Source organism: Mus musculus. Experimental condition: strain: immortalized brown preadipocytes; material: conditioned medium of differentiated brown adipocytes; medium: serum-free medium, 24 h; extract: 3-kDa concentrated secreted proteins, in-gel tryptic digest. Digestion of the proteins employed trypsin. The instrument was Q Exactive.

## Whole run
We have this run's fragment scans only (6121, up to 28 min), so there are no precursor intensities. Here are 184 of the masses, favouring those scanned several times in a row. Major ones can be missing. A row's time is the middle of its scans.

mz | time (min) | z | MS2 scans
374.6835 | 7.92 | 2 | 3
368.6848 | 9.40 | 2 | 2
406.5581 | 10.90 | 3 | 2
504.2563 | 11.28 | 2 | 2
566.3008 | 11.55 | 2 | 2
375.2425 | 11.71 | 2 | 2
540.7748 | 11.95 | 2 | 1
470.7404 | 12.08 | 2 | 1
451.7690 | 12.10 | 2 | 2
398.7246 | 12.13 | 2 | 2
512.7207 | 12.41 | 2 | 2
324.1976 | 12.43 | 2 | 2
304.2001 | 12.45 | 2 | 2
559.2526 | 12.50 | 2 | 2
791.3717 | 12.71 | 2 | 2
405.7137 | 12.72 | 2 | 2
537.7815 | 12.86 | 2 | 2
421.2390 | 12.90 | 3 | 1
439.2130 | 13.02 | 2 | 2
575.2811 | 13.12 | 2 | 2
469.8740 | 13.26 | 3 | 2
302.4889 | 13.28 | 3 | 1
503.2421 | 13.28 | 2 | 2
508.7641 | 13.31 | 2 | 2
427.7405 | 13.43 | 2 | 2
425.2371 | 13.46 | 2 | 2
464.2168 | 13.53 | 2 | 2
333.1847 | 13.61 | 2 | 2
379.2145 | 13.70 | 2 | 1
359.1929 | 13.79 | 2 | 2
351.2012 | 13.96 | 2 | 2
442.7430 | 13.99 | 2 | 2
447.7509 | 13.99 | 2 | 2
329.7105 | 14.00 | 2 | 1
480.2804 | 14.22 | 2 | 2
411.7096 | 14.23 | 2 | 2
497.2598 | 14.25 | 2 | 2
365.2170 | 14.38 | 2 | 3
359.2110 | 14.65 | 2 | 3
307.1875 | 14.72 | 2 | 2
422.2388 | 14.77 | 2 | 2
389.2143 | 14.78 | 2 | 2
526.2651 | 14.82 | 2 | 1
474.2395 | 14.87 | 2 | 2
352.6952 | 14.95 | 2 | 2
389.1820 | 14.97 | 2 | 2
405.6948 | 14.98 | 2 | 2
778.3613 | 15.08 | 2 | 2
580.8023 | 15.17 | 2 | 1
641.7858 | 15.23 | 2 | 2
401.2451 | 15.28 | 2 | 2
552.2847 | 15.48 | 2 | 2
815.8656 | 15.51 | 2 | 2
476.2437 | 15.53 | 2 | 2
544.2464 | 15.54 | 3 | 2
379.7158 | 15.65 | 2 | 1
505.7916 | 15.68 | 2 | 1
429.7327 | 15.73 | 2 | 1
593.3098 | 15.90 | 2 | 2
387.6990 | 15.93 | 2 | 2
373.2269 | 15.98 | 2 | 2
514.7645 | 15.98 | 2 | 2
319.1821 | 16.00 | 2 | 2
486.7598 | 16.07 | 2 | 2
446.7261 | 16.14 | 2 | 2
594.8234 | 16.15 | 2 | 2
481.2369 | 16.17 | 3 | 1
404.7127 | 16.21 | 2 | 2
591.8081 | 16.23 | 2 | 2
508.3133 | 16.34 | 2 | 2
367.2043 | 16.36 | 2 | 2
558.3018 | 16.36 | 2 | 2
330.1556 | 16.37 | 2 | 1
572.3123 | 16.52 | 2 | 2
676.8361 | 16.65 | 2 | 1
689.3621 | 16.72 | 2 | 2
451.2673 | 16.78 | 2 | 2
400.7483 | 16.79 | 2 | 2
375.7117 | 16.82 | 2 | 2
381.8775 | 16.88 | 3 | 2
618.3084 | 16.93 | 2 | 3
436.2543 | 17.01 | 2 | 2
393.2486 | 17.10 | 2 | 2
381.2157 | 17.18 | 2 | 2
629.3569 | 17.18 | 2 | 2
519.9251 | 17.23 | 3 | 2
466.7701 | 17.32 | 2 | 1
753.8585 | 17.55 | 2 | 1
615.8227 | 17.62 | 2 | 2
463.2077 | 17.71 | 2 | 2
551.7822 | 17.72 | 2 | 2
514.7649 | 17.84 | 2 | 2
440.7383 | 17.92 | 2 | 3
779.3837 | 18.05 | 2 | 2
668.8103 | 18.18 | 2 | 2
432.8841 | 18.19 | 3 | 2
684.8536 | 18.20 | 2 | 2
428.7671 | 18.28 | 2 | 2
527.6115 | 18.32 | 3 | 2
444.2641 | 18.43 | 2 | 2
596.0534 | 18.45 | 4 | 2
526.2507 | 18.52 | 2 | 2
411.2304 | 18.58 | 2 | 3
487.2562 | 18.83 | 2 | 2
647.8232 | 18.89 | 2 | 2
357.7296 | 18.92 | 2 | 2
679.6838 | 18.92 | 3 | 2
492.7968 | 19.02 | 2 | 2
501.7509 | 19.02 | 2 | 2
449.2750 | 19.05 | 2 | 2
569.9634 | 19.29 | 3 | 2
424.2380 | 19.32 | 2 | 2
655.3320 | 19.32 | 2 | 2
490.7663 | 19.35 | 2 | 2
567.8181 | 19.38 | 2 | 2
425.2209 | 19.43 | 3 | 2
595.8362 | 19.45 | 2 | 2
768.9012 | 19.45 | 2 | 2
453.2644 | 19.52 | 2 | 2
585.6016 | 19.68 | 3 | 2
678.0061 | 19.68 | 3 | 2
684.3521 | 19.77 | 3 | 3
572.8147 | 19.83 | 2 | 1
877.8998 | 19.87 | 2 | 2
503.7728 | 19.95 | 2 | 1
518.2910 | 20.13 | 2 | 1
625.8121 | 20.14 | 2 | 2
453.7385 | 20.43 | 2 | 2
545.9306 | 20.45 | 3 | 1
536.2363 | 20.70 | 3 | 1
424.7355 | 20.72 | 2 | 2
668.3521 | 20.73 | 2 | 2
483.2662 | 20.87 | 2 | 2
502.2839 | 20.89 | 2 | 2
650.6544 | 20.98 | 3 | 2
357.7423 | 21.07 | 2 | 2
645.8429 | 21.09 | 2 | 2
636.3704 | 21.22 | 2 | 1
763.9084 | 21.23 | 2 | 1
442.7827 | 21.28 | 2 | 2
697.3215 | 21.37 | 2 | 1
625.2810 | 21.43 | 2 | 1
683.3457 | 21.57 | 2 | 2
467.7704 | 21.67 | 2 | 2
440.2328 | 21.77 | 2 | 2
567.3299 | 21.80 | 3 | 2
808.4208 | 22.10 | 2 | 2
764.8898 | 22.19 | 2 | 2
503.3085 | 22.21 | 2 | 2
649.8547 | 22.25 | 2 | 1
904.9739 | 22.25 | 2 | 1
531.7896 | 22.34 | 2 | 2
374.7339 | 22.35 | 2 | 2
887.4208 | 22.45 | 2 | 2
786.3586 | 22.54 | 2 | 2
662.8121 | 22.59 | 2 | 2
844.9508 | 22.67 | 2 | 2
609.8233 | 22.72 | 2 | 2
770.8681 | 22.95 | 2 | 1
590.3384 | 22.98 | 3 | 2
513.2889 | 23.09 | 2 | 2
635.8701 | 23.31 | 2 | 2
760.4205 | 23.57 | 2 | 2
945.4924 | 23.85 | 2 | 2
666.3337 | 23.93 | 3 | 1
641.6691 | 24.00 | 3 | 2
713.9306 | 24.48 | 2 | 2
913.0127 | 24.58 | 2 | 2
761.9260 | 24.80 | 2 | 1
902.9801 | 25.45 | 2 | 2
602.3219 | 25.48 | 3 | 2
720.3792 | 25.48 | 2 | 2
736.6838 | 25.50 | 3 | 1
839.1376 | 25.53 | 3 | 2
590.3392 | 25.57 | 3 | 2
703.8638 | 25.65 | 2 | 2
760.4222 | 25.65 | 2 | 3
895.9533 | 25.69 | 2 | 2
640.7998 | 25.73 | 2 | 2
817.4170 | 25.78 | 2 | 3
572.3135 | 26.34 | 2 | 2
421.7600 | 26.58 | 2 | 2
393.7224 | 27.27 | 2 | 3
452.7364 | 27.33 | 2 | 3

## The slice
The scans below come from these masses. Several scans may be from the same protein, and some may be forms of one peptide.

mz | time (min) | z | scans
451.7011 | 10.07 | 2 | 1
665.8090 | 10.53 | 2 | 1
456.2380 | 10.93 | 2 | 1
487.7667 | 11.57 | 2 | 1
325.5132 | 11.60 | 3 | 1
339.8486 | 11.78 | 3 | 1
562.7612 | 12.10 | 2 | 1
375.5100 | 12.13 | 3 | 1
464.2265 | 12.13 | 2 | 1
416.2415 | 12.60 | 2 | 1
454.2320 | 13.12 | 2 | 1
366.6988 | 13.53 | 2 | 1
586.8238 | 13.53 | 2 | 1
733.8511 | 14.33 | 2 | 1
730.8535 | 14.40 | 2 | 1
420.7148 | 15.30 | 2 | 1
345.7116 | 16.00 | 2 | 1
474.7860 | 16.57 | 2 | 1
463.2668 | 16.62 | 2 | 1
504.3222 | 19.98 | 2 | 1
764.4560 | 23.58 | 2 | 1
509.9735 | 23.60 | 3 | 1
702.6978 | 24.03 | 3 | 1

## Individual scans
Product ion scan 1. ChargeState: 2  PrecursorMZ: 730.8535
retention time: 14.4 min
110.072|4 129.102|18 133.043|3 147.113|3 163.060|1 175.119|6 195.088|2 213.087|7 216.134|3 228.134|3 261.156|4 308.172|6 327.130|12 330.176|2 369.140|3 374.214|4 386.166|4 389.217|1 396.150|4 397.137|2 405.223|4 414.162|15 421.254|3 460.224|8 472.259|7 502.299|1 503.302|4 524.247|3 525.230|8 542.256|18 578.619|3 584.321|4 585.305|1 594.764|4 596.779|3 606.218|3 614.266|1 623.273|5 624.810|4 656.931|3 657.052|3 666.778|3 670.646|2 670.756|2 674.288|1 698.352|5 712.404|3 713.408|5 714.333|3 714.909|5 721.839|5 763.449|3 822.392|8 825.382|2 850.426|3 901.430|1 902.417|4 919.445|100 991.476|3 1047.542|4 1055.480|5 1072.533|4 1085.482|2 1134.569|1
Peptide candidates: unidentified

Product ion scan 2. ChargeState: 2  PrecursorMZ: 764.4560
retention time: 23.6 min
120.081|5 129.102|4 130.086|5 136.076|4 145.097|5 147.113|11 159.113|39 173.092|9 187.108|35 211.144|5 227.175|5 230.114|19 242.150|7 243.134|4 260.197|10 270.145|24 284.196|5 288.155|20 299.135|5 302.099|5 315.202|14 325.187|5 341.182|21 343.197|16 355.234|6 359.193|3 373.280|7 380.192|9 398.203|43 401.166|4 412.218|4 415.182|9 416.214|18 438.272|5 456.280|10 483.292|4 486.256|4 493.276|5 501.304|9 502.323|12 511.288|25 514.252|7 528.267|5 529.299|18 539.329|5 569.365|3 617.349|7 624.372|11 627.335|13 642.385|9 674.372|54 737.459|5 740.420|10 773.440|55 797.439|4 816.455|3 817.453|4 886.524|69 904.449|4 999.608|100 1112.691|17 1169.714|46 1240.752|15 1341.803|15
Peptide candidates:
1) SVTAGIIIVGDEILK - 99%
Protein: FAD synthase (Flad1, Q8R123)
Matched peaks: y1-H2O+ (129.102), y1-NH3+ (130.086), int TA-CO (145.097), y1+ (147.113), a2+ (159.113), int TA (173.092), b2+ (187.108), int II (227.175), int TAG (230.114), int AGI (242.150), int EI (243.134), y2+ (260.197), b3-H2O+ (270.145), int GII (284.196), b3+ (288.155), int GDE (302.099), b4-H2O+ (341.182), int TAGI (343.197), int AGII (355.234), b4+ (359.193), y3+ (373.280), b5-H2O+ (398.203), int VGDE (401.166), int GDEI (415.182), b5+ (416.214), a6+ (501.304), y4+ (502.323), b6-H2O+ (511.288), b6+ (529.299), y5+ (617.349), b7-H2O+ (624.372), b7+ (642.385), y6+ (674.372), b8-H2O+ (737.459), y7+ (773.440), y8+ (886.524), y9+ (999.608), y10+ (1112.691), y11+ (1169.714), y12+ (1240.752), y13+ (1341.803)

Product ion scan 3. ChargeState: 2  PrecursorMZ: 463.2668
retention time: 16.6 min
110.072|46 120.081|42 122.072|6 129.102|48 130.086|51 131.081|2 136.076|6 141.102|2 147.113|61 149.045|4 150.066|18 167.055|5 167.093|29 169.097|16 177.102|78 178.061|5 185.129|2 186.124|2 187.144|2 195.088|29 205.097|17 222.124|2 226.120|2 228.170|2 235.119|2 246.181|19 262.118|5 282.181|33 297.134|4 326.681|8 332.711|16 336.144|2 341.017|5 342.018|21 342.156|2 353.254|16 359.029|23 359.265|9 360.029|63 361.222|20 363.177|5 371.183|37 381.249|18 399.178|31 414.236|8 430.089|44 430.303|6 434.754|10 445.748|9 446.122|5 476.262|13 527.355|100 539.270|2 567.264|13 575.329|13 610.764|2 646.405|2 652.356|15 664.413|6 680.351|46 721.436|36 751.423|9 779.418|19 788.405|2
Peptide candidates:
1) GFGHPALVK - 99%
Protein: Kynurenine--oxoglutarate transaminase 3 (Kyat3, Q71RI9)
Matched peaks: immonium H (110.072), immonium F (120.081), y1-H2O+ (129.102), y1-NH3+ (130.086), int PA-CO (141.102), y1+ (147.113), int GH-CO (167.093), int PA (169.097), a2+ (177.102), int AL (185.129), int GH (195.088), b2+ (205.097), y2-H2O+ (228.170), int HP (235.119), y2+ (246.181), b3+ (262.118), int PAL (282.181), y6++ (332.711), int FGH (342.156), y3+ (359.265), y7++ (361.222), int GHPA (363.177), a4+ (371.183), int PALV (381.249), b4+ (399.178), y4+ (430.303), y8++ (434.754), y5+ (527.355), a6+ (539.270), b6+ (567.264), a7+ (652.356), y6+ (664.413), b7+ (680.351), y7+ (721.436), a8+ (751.423), b8+ (779.418)

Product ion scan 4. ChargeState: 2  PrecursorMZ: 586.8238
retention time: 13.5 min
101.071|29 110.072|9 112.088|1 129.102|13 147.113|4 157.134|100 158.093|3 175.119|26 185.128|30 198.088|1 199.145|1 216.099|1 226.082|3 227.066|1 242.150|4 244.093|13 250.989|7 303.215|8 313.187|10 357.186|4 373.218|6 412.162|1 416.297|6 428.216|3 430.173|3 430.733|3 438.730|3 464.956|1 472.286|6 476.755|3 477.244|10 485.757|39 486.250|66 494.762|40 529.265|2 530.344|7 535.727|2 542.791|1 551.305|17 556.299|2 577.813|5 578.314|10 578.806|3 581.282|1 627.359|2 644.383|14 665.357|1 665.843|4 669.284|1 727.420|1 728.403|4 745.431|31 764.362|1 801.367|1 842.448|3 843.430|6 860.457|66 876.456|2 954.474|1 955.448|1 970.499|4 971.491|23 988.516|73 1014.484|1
Peptide candidates:
1) AIQDTNNLKR - 99%
Protein: Protein Njmu-R1 (Q9CYI0)
Matched peaks: immonium Q (101.071), immonium R-NH3 (112.088), a2+ (157.134), y1-NH3+ (158.093), y1+ (175.119), b2+ (185.128), int TN-H2O (198.088), int TN (216.099), int IQ (242.150), int QD (244.093), y2+ (303.215), b3+ (313.187), y6++ (373.218), y3+ (416.297), b4+ (428.216), y7++ (430.733), y8-H2O++ (485.757), y8-NH3++ (486.250), y8++ (494.762), b5+ (529.265), y4+ (530.344), y9-NH3++ (542.791), y9++ (551.305), precursor-H2O++ (577.813), precursor-NH3++ (578.314), y5-NH3+ (627.359), y5+ (644.383), y6-H2O+ (727.420), y6-NH3+ (728.403), y6+ (745.431), y7-H2O+ (842.448), y7-NH3+ (843.430), y7+ (860.457), y8-H2O+ (970.499), y8-NH3+ (971.491), y8+ (988.516)

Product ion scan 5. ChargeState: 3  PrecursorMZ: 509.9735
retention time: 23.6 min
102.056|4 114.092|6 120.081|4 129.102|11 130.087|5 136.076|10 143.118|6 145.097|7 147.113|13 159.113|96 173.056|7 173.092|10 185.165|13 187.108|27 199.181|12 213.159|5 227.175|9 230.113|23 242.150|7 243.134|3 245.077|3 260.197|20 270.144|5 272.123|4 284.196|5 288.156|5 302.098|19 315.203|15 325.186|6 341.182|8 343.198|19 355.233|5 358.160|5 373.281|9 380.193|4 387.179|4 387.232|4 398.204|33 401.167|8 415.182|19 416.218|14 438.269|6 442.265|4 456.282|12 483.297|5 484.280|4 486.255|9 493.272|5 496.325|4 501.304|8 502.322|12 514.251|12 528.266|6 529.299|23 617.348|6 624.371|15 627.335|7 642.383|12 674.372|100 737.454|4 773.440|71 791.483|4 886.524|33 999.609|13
The same neutral mass as scan 2, in a different charge state and at about the same time. The peaks in common include that scan's y2+, y3+, y4+, y5+, y6+, y7+, y8+ and y9+.
Peptide candidates:
1) SVTAGIIIVGDEILK - 99%
Protein: FAD synthase (Flad1, Q8R123)
Matched peaks: immonium E (102.056), y1-H2O+ (129.102), y1-NH3+ (130.087), int TA-CO (145.097), y1+ (147.113), a2+ (159.113), int GD (173.056), int TA (173.092), int IV-CO (185.165), b2+ (187.108), int II-CO (199.181), int IV (213.159), int II (227.175), int TAG (230.113), int AGI (242.150), int EI (243.134), int DE (245.077), y2+ (260.197), b3-H2O+ (270.144), int VGD (272.123), int GII (284.196), b3+ (288.156), int GDE (302.098), b4-H2O+ (341.182), int TAGI (343.198), int AGII (355.233), int DEI (358.160), y3+ (373.281), b5-H2O+ (398.204), int VGDE (401.167), int GDEI (415.182), b5+ (416.218), a6+ (501.304), y4+ (502.322), b6+ (529.299), y5+ (617.348), b7-H2O+ (624.371), b7+ (642.383), y6+ (674.372), b8-H2O+ (737.454), y7+ (773.440), y8+ (886.524), y9+ (999.609)

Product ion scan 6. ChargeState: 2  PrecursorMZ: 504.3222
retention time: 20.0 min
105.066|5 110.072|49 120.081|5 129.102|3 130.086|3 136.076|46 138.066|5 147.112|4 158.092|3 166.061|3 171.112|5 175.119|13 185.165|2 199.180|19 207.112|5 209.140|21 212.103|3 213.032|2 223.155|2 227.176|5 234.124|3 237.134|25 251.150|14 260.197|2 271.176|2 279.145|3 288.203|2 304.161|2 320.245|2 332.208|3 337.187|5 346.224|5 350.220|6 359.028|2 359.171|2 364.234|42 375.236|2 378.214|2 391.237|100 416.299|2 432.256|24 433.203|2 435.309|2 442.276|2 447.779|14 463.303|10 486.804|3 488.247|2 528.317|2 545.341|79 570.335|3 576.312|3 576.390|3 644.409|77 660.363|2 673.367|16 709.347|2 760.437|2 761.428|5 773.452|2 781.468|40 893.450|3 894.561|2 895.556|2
Peptide candidates:
1) ILHVLGSIR - 99%
Protein: Actin-related protein 10 (Actr10, Q9QZB7)
Matched peaks: immonium H (110.072), y1-NH3+ (158.092), int LG (171.112), y1+ (175.119), a2+ (199.180), int HV-CO (209.140), int LH-CO (223.155), b2+ (227.176), int HV (237.134), int LH (251.150), y2-NH3+ (271.176), y2+ (288.203), b3-H2O+ (346.224), int LHV (350.220), b3+ (364.234), y3+ (375.236), y7++ (391.237), y4+ (432.256), a4+ (435.309), y8++ (447.779), b4+ (463.303), y5-NH3+ (528.317), y5+ (545.341), b5+ (576.390), y6+ (644.409), y7+ (781.468)

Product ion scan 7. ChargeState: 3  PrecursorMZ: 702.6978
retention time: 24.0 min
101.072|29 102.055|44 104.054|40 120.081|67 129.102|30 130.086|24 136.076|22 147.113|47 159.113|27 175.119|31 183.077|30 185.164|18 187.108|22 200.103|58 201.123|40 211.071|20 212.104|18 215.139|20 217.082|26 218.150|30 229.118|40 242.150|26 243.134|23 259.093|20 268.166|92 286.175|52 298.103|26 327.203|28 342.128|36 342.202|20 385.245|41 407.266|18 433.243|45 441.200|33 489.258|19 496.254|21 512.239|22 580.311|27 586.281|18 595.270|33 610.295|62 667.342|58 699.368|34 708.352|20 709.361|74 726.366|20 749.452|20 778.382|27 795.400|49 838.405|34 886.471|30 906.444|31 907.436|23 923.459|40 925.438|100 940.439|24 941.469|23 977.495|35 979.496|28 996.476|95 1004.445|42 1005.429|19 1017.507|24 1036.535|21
Peptide candidates:
1) VSVVPDEVATIASEVNSFSR - 99%
Protein: FAD synthase (Flad1, Q8R123)
Matched peaks: immonium E (102.055), immonium F (120.081), a2+ (159.113), y1+ (175.119), b2+ (187.108), b3-H2O+ (268.166), b3+ (286.175), int PDE (342.128), b4+ (385.245), int VPDE (441.200), y4+ (496.254), int PDEVA (512.239), y5+ (610.295), b7-H2O+ (708.352), y6+ (709.361), b7+ (726.366), y7+ (838.405), y8-H2O+ (907.436), y8+ (925.438), y9+ (996.476)

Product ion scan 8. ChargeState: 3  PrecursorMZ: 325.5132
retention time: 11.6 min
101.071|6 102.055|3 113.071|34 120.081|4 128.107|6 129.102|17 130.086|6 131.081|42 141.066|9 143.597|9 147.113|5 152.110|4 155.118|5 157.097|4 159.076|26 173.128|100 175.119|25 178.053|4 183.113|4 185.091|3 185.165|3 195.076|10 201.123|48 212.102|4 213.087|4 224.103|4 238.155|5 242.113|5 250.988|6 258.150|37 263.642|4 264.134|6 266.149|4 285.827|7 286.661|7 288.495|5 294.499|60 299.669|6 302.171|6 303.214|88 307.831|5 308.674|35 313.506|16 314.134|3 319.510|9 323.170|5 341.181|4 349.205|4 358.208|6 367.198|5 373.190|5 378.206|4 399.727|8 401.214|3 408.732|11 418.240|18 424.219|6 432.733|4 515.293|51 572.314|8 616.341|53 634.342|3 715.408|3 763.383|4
Peptide candidates:
1) GTTVTPDKR - 99%
Protein: Proteasomal ubiquitin receptor ADRM1 (Adrm1, Q9JKV1)
Matched peaks: a2+ (131.081), b2-H2O+ (141.066), y2-NH3++ (143.597), y2++ (152.110), b2+ (159.076), int TV-CO (173.128), y1+ (175.119), int TV-H2O (183.113), int PD-CO (185.091), int TV (201.123), int PD (213.087), b3-H2O+ (242.113), y4++ (258.150), y5-H2O++ (299.669), int TTV (302.171), y2+ (303.214), y5++ (308.674), int TPD (314.134), precursor-H2O+++ (319.510), b4-H2O+ (341.181), y6-H2O++ (349.205), y6++ (358.208), y7-H2O++ (399.727), y3-NH3+ (401.214), y7++ (408.732), y3+ (418.240), y4+ (515.293), y5+ (616.341), y6+ (715.408)

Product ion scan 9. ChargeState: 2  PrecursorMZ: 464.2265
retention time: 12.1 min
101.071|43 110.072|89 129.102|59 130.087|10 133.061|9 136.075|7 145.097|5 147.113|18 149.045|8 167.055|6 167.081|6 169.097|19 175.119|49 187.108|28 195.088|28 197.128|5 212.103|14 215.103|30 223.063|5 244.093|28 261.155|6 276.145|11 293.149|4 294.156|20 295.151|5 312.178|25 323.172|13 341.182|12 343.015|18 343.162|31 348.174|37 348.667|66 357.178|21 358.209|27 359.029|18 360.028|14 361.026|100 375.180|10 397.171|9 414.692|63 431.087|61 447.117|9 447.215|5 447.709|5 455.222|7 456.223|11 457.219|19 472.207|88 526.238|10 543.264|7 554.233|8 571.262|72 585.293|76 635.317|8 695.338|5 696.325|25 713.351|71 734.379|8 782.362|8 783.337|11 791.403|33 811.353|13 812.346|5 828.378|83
Peptide candidates:
1) VDQIC(+57.02)HR - 99%
Protein: SUMO-activating enzyme subunit 1 (Sae1, Q9R1T2)
Matched peaks: immonium Q (101.071), immonium H (110.072), y1+ (175.119), a2+ (187.108), b2+ (215.103), int DQ (244.093), y4++ (293.149), y2-NH3+ (295.151), y2+ (312.178), b3+ (343.162), y5-NH3++ (348.667), y5++ (357.178), y6++ (414.692), precursor-H2O++ (455.222), y3+ (472.207), y4+ (585.293), y5-NH3+ (696.325), y5+ (713.351), y6-NH3+ (811.353), y6+ (828.378)

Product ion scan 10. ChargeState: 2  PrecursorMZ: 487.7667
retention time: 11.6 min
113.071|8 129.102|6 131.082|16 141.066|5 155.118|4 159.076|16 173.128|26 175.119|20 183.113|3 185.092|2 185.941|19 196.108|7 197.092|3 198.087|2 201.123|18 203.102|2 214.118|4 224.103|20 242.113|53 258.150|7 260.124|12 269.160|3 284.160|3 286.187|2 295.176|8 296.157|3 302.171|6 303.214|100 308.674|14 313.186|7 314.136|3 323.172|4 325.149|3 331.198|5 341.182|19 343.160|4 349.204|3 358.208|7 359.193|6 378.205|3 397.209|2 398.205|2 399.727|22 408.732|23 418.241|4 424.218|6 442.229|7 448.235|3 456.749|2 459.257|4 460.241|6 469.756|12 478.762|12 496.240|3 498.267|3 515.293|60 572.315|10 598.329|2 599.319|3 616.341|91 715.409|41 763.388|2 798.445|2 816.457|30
Same neutral mass as scan 8, at another charge and at about the same time. The peaks in common include that scan's y3+, y4+, y4++, y5+, y5++, y6+, y6++ and y7++.
Peptide candidates:
1) GTTVTPDKR - 99%
Protein: Proteasomal ubiquitin receptor ADRM1 (Adrm1, Q9JKV1)
Matched peaks: a2+ (131.082), b2-H2O+ (141.066), b2+ (159.076), int TV-CO (173.128), y1+ (175.119), int TV-H2O (183.113), int TT-H2O (185.092), int TV (201.123), int TT (203.102), b3-H2O+ (242.113), y4++ (258.150), b3+ (260.124), int TTV-H2O (284.160), y2-NH3+ (286.187), int TTV (302.171), y2+ (303.214), y5++ (308.674), int TPD (314.136), a4+ (331.198), b4-H2O+ (341.182), y6-H2O++ (349.204), y6++ (358.208), b4+ (359.193), y7-H2O++ (399.727), y7++ (408.732), y3+ (418.241), b5-H2O+ (442.229), y8++ (459.257), b5+ (460.241), precursor-H2O++ (478.762), y4-NH3+ (498.267), y4+ (515.293), y5-H2O+ (598.329), y5-NH3+ (599.319), y5+ (616.341), y6+ (715.409), y7-H2O+ (798.445), y7+ (816.457)

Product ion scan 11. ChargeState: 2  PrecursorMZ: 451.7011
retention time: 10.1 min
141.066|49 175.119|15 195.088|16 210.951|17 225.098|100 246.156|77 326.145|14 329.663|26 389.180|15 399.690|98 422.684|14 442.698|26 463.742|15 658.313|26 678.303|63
Peptide candidates:
1) SHTSEDAR - 99%
Protein: Protein NDRG1 (Ndrg1, Q62433)
Matched peaks: y1+ (175.119), b2+ (225.098), y2+ (246.156), b3+ (326.145), precursor-H2O++ (442.698), y6+ (678.303)

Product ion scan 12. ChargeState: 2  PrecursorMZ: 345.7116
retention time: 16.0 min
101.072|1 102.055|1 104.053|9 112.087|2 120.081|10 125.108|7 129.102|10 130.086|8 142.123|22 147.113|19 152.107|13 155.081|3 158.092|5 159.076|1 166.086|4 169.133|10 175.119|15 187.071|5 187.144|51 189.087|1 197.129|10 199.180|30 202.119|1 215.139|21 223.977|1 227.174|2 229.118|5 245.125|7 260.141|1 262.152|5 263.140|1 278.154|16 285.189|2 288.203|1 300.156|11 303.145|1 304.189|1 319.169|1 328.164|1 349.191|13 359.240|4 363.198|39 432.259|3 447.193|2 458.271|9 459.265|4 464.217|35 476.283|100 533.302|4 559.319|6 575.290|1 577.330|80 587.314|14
Peptide candidates: none found

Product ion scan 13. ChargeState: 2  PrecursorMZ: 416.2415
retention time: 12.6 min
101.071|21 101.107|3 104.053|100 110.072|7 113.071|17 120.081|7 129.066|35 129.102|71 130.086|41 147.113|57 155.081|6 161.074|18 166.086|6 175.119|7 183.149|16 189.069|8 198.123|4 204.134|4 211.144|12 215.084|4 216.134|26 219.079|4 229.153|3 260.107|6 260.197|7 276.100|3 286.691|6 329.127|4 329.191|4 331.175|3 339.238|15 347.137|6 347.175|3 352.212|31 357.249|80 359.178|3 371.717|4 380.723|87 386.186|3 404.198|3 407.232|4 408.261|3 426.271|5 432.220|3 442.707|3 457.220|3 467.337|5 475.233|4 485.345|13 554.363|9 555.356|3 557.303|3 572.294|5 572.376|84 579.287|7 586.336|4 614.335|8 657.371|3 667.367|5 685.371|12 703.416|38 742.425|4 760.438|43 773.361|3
Peptide candidates:
1) AGMSKPIK - 99%
Protein: Actin-related protein 10 (Actr10, Q9QZB7)
Matched peaks: a2+ (101.071), immonium K (101.107), immonium M (104.053), b2+ (129.066), y1-H2O+ (129.102), y1-NH3+ (130.086), y1+ (147.113), int GM-CO (161.074), int PI-CO (183.149), int GM (189.069), int SK-H2O (198.123), int PI (211.144), int SK (216.134), int MS (219.079), b3+ (260.107), y2+ (260.197), int GMS (276.100), y5++ (286.691), b4-H2O+ (329.127), y3-H2O+ (339.238), b4+ (347.137), int MSK (347.175), y6++ (352.212), y3+ (357.249), y7-H2O++ (371.717), y7++ (380.723), int GMSK (404.198), precursor-H2O++ (407.232), int SKPI (426.271), b5-H2O+ (457.220), y4-H2O+ (467.337), b5+ (475.233), y4+ (485.345), y5-H2O+ (554.363), y5-NH3+ (555.356), y5+ (572.376), a7+ (657.371), b7+ (685.371), y6+ (703.416), y7-H2O+ (742.425), y7+ (760.438)

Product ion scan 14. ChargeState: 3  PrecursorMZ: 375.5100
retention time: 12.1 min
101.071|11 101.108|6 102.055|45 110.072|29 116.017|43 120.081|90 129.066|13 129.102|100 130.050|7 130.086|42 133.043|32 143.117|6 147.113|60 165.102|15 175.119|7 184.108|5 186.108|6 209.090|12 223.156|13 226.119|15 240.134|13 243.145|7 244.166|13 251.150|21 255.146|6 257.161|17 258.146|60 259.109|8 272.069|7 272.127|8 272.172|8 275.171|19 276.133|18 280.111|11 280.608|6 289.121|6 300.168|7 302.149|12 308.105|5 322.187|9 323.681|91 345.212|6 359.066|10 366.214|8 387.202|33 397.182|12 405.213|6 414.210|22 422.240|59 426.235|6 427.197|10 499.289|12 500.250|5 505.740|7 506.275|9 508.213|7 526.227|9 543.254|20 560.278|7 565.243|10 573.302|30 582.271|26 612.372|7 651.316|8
Peptide candidates:
1) NKGNEC(+57.02)FQK - 99%
Protein: Stress-induced-phosphoprotein 1 (Stip1, Q60864)
Matched peaks: immonium Q (101.071), immonium K (101.108), immonium E (102.055), immonium F (120.081), y1-H2O+ (129.102), y1-NH3+ (130.086), immonium C(cam) (133.043), y1+ (147.113), b2-NH3+ (226.119), b2+ (243.145), y2-H2O+ (257.161), y2-NH3+ (258.146), b5++ (272.127), a3+ (272.172), y2+ (275.171), b3+ (300.168), b4-NH3+ (397.182), y3-NH3+ (405.213), b4+ (414.210), y3+ (422.240), y8++ (505.740), b5-NH3+ (526.227), b5+ (543.254), y4-NH3+ (565.243), y4+ (582.271)

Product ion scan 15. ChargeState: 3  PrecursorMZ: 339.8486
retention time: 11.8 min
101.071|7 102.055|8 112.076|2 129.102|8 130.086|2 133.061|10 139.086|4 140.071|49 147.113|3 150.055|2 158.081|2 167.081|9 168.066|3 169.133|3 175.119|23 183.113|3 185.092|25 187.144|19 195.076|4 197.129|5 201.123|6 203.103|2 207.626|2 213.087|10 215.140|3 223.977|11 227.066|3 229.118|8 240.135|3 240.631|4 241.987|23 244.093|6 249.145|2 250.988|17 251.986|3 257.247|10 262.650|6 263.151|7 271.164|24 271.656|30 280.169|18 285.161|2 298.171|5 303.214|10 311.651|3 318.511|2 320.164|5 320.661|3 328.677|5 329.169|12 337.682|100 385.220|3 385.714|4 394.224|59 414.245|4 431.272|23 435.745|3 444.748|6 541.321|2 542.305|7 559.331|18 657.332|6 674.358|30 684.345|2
Peptide candidates:
1) ETLDQQKR - 99%
Protein: Coatomer subunit alpha (Copa, Q8CIE6)
Matched peaks: immonium Q (101.071), a1+ (102.055), y1+ (175.119), int TL-CO (187.144), int TL-H2O (197.129), int LD-CO (201.123), a2+ (203.103), y3-NH3++ (207.626), b2-H2O+ (213.087), int TL (215.140), int LD (229.118), int DQ (244.093), y6+++ (263.151), y4-NH3++ (271.656), y4++ (280.169), y2+ (303.214), y5-H2O++ (328.677), y5-NH3++ (329.169), y5++ (337.682), y6-H2O++ (385.220), y6-NH3++ (385.714), y6++ (394.224), y3-NH3+ (414.245), y3+ (431.272), y7-H2O++ (435.745), y7++ (444.748), y4-H2O+ (541.321), y4-NH3+ (542.305), y4+ (559.331), y5-NH3+ (657.332), y5+ (674.358)

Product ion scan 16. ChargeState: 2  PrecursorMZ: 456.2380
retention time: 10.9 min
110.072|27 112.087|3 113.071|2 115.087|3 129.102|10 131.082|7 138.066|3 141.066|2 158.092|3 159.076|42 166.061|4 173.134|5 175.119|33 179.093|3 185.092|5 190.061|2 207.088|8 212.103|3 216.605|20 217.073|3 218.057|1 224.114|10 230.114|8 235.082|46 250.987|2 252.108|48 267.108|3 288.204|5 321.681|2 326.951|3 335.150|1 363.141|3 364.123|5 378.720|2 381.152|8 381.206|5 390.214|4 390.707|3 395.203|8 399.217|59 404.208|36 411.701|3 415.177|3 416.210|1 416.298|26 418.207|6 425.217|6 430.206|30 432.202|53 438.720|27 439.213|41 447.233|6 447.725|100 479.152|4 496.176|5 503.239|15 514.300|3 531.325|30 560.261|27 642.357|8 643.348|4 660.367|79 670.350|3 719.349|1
Peptide candidates:
1) NHEDKIR - 99%
Protein: EH domain-containing protein 1 (Ehd1, Q9WVK4)
Matched peaks: immonium H (110.072), immonium R-NH3 (112.087), y1-NH3+ (158.092), y1+ (175.119), a2+ (224.114), b2-NH3+ (235.082), b2+ (252.108), int HE (267.108), y2+ (288.204), y5-H2O++ (321.681), b3-H2O+ (363.141), b3-NH3+ (364.123), b3+ (381.152), y6-H2O++ (390.214), y6-NH3++ (390.707), y6++ (399.217), y3+ (416.298), precursor-H2O++ (447.233), precursor-NH3++ (447.725), b4-NH3+ (479.152), b4+ (496.176), y4-NH3+ (514.300), y4+ (531.325), y5-H2O+ (642.357), y5+ (660.367), b6-H2O+ (719.349)

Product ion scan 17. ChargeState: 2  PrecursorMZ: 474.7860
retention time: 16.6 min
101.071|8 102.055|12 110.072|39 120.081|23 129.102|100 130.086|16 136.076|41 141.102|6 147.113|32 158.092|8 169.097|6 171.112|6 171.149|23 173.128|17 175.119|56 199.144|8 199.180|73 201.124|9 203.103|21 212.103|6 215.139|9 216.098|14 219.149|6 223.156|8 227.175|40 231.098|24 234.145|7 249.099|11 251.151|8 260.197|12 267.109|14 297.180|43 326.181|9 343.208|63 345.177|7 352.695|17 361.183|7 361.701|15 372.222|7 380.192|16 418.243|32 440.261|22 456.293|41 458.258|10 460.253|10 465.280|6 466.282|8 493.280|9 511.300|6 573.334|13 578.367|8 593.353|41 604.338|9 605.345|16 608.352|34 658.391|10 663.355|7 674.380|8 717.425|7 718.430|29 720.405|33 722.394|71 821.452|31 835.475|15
Peptide candidates:
1) ILEHLPAR - 99%
Protein: Patatin-like phospholipase domain-containing protein 2 (Pnpla2, Q8BJ56)
Matched peaks: immonium E (102.055), immonium H (110.072), int PA-CO (141.102), y1-NH3+ (158.092), int PA (169.097), y1+ (175.119), a2+ (199.180), int HL-CO (223.156), b2+ (227.175), int EH-H2O (249.099), int HL (251.151), int EH (267.109), y5++ (297.180), y3-NH3+ (326.181), y3+ (343.208), y6-H2O++ (352.695), y6++ (361.701), int LEH (380.192), y7++ (418.243), y4+ (456.293), a4+ (465.280), b4+ (493.280), y5+ (593.353), y6+ (722.394), y7+ (835.475)

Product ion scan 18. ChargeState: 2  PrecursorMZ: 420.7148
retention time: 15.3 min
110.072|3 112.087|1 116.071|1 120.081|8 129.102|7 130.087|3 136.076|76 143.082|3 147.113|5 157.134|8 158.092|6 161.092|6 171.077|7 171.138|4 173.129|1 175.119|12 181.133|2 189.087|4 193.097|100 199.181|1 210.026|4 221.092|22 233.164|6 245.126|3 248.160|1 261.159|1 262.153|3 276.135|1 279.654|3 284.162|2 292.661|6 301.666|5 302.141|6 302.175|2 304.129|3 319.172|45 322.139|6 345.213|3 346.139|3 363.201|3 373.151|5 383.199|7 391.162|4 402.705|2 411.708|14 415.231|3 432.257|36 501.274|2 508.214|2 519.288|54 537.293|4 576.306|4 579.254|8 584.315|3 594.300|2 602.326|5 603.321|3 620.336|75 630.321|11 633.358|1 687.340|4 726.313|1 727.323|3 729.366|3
Peptide candidates:
1) GYTSLGSR - 99%
Protein: FAD synthase (Flad1, Q8R123)
Matched peaks: immonium R-NH3 (112.087), immonium Y (136.076), y1-NH3+ (158.092), int TS-CO (161.092), int TS-H2O (171.077), y1+ (175.119), int TS (189.087), a2+ (193.097), b2+ (221.092), y2-NH3+ (245.126), y2+ (262.153), y6-H2O++ (301.666), b3-H2O+ (304.129), y3+ (319.172), b3+ (322.139), y7-H2O++ (383.199), b4-H2O+ (391.162), precursor-H2O++ (411.708), y4-NH3+ (415.231), y4+ (432.257), y5-H2O+ (501.274), y5+ (519.288), y6-H2O+ (602.326), y6+ (620.336)

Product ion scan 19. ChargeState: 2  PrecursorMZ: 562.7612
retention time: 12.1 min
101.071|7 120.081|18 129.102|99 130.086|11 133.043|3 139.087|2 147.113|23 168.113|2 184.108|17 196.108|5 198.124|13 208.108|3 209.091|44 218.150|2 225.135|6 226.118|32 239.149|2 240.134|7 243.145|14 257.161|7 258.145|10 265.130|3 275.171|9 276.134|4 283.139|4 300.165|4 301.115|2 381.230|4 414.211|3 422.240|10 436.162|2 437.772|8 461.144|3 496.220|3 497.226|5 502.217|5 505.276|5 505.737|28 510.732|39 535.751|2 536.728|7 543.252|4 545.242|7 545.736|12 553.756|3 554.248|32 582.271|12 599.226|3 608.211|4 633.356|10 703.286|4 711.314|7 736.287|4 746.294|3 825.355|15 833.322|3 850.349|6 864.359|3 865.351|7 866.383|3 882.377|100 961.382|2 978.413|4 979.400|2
Same neutral mass as scan 14, in a different charge state and at about the same time. Shared peaks include scan 14's b3+, b4+, b5+, y1+, y2+, y3+, y4+ and y8++.
Peptide candidates:
1) NKGNEC(+57.02)FQK - 99%
Protein: Stress-induced-phosphoprotein 1 (Stip1, Q60864)
Matched peaks: immonium Q (101.071), immonium F (120.081), y1-H2O+ (129.102), y1-NH3+ (130.086), immonium C(cam) (133.043), y1+ (147.113), b2-H2O+ (225.135), b2-NH3+ (226.118), b2+ (243.145), y2-H2O+ (257.161), y2-NH3+ (258.145), y2+ (275.171), int FQ (276.134), b3-NH3+ (283.139), b3+ (300.165), int GNE (301.115), b4+ (414.211), y3+ (422.240), int C(+57.02)FQ (436.162), int GNEC(+57.02) (461.144), y8-NH3++ (497.226), y8++ (505.737), b5+ (543.252), precursor-H2O++ (553.756), precursor-NH3++ (554.248), y4+ (582.271), b6+ (703.286), y5+ (711.314), y6+ (825.355), b7-NH3+ (833.322), b7+ (850.349), y7-H2O+ (864.359), y7-NH3+ (865.351), y7+ (882.377), b8-NH3+ (961.382), b8+ (978.413)

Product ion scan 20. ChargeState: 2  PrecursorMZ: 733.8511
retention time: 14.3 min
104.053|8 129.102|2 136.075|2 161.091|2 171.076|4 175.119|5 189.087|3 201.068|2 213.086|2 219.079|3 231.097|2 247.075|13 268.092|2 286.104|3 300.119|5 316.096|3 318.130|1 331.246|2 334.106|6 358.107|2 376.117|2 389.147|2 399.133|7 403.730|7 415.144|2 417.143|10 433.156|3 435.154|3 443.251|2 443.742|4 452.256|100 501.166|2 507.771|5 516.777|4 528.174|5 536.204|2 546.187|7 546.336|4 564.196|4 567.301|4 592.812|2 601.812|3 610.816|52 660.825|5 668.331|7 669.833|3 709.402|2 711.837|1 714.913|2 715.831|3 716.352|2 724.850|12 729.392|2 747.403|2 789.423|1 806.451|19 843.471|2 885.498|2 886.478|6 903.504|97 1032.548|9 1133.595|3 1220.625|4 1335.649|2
Peptide candidates: unknown

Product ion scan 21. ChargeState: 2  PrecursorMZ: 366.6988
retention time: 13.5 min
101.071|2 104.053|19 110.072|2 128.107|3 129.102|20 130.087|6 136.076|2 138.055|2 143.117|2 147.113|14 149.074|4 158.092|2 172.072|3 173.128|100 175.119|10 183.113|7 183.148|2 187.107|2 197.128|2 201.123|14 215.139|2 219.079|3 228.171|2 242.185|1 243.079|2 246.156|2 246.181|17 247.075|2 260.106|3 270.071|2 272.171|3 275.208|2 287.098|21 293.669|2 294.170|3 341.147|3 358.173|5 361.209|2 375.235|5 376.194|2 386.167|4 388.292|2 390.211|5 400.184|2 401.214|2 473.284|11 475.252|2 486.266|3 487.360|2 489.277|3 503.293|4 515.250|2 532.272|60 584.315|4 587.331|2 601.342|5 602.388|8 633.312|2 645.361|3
Peptide candidates:
1) SLGNDVK - 99%
Protein: Protein Njmu-R1 (Q9CYI0)
Matched peaks: y1-H2O+ (129.102), y1-NH3+ (130.087), y1+ (147.113), int GN (172.072), a2+ (173.128), b2-H2O+ (183.113), b2+ (201.123), y2-H2O+ (228.171), y2+ (246.181), int GND (287.098), y3+ (361.209), int GNDV (386.167), int LGND (400.184), y4+ (475.252), y5-NH3+ (515.250), y5+ (532.272), y6+ (645.361)

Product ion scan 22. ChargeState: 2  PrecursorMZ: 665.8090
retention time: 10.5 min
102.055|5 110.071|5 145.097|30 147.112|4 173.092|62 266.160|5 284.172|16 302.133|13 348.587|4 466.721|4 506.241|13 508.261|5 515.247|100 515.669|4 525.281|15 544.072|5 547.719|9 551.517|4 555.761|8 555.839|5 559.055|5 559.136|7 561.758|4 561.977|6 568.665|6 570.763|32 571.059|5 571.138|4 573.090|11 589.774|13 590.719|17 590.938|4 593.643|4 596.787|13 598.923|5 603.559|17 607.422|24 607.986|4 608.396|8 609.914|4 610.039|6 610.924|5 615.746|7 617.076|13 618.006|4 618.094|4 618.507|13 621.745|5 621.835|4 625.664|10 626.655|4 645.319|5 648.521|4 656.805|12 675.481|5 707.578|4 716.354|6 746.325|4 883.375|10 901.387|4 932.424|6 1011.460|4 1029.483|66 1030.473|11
Peptide candidates:
1) TAEPSEAHSHHK - 99%
Protein: Selenoprotein P (Selenop, P70274)
Matched peaks: immonium E (102.055), immonium H (110.071), a2+ (145.097), y1+ (147.112), b2+ (173.092), y2-H2O+ (266.160), y2+ (284.172), b3+ (302.133), y8++ (466.721), y9-H2O++ (506.241), y4+ (508.261), y9++ (515.247), y10-H2O++ (570.763), y5+ (645.319), precursor-H2O++ (656.805), y6+ (716.354), y8+ (932.424), y9-H2O+ (1011.460), y9+ (1029.483)

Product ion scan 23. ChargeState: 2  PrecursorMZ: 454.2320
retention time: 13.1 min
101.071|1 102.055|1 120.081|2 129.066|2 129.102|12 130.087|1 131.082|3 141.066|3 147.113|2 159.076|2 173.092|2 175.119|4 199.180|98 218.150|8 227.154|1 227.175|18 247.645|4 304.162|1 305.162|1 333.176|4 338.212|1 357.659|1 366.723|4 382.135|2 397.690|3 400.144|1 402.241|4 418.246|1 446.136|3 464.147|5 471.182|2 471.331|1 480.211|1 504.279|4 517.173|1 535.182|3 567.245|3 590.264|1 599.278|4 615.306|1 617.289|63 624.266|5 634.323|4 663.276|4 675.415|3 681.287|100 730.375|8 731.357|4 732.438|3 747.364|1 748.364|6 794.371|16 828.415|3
Peptide candidates:
1) IIGGSM(+15.99)DAK - 99%
Protein: Haptoglobin (Hp, Q61646)
Matched peaks: y1-H2O+ (129.102), y1-NH3+ (130.087), y1+ (147.113), a2+ (199.180), y2+ (218.150), b2+ (227.175), y3+ (333.176), y8++ (397.690), y4+ (480.211), y5+ (567.245), y7-CH4SO+ (617.289), y6+ (624.266), y7-H2O+ (663.276), y7+ (681.287), y8-CH4SO+ (730.375), y8+ (794.371)

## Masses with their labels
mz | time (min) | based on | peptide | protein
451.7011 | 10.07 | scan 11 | SHTSEDAR | Ndrg1
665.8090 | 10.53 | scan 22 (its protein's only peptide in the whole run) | TAEPSEAHSHHK | Selenop (rests on one peptide)
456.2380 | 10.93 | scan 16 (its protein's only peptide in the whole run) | NHEDKIR | Ehd1 (rests on one peptide)
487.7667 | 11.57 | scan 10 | GTTVTPDKR | Adrm1
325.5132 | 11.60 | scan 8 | GTTVTPDKR | Adrm1
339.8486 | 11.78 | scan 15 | ETLDQQKR | Copa
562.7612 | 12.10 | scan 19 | NKGNEC(+57.02)FQK | Stip1
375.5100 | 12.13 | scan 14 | NKGNEC(+57.02)FQK | Stip1
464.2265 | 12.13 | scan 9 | VDQIC(+57.02)HR | Sae1
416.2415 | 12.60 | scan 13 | AGMSKPIK | Actr10
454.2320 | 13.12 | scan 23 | IIGGSM(+15.99)DAK | Hp
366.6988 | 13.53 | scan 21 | SLGNDVK | Protein Njmu-R1 (Q9CYI0)
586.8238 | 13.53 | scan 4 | AIQDTNNLKR | Protein Njmu-R1 (Q9CYI0)
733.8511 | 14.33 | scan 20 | no label | -
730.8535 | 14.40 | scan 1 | no label | -
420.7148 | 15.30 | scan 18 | GYTSLGSR | Flad1
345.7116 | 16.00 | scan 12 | no label | -
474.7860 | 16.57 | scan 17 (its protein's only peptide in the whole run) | ILEHLPAR | Pnpla2 (rests on one peptide)
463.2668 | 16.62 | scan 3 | GFGHPALVK | Kyat3
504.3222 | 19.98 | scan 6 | ILHVLGSIR | Actr10
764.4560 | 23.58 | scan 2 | SVTAGIIIVGDEILK | Flad1
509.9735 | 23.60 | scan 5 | SVTAGIIIVGDEILK | Flad1
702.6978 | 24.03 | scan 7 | VSVVPDEVATIASEVNSFSR | Flad1

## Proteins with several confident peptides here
- Scans 2, 5, 7 and 18: 3 peptides of FAD synthase (Flad1, Q8R123). These scans cover residues 15-29, 54-73 and 448-455 of its 492 residues.
- Scans 4 and 21: 2 peptides of Protein Njmu-R1 (Q9CYI0). These scans cover residues 186-192 and 326-335 of its 393 residues.
- Scans 6 and 13: 2 peptides of Actin-related protein 10 (Actr10, Q9QZB7). These scans cover residues 46-53 and 255-263 of its 417 residues.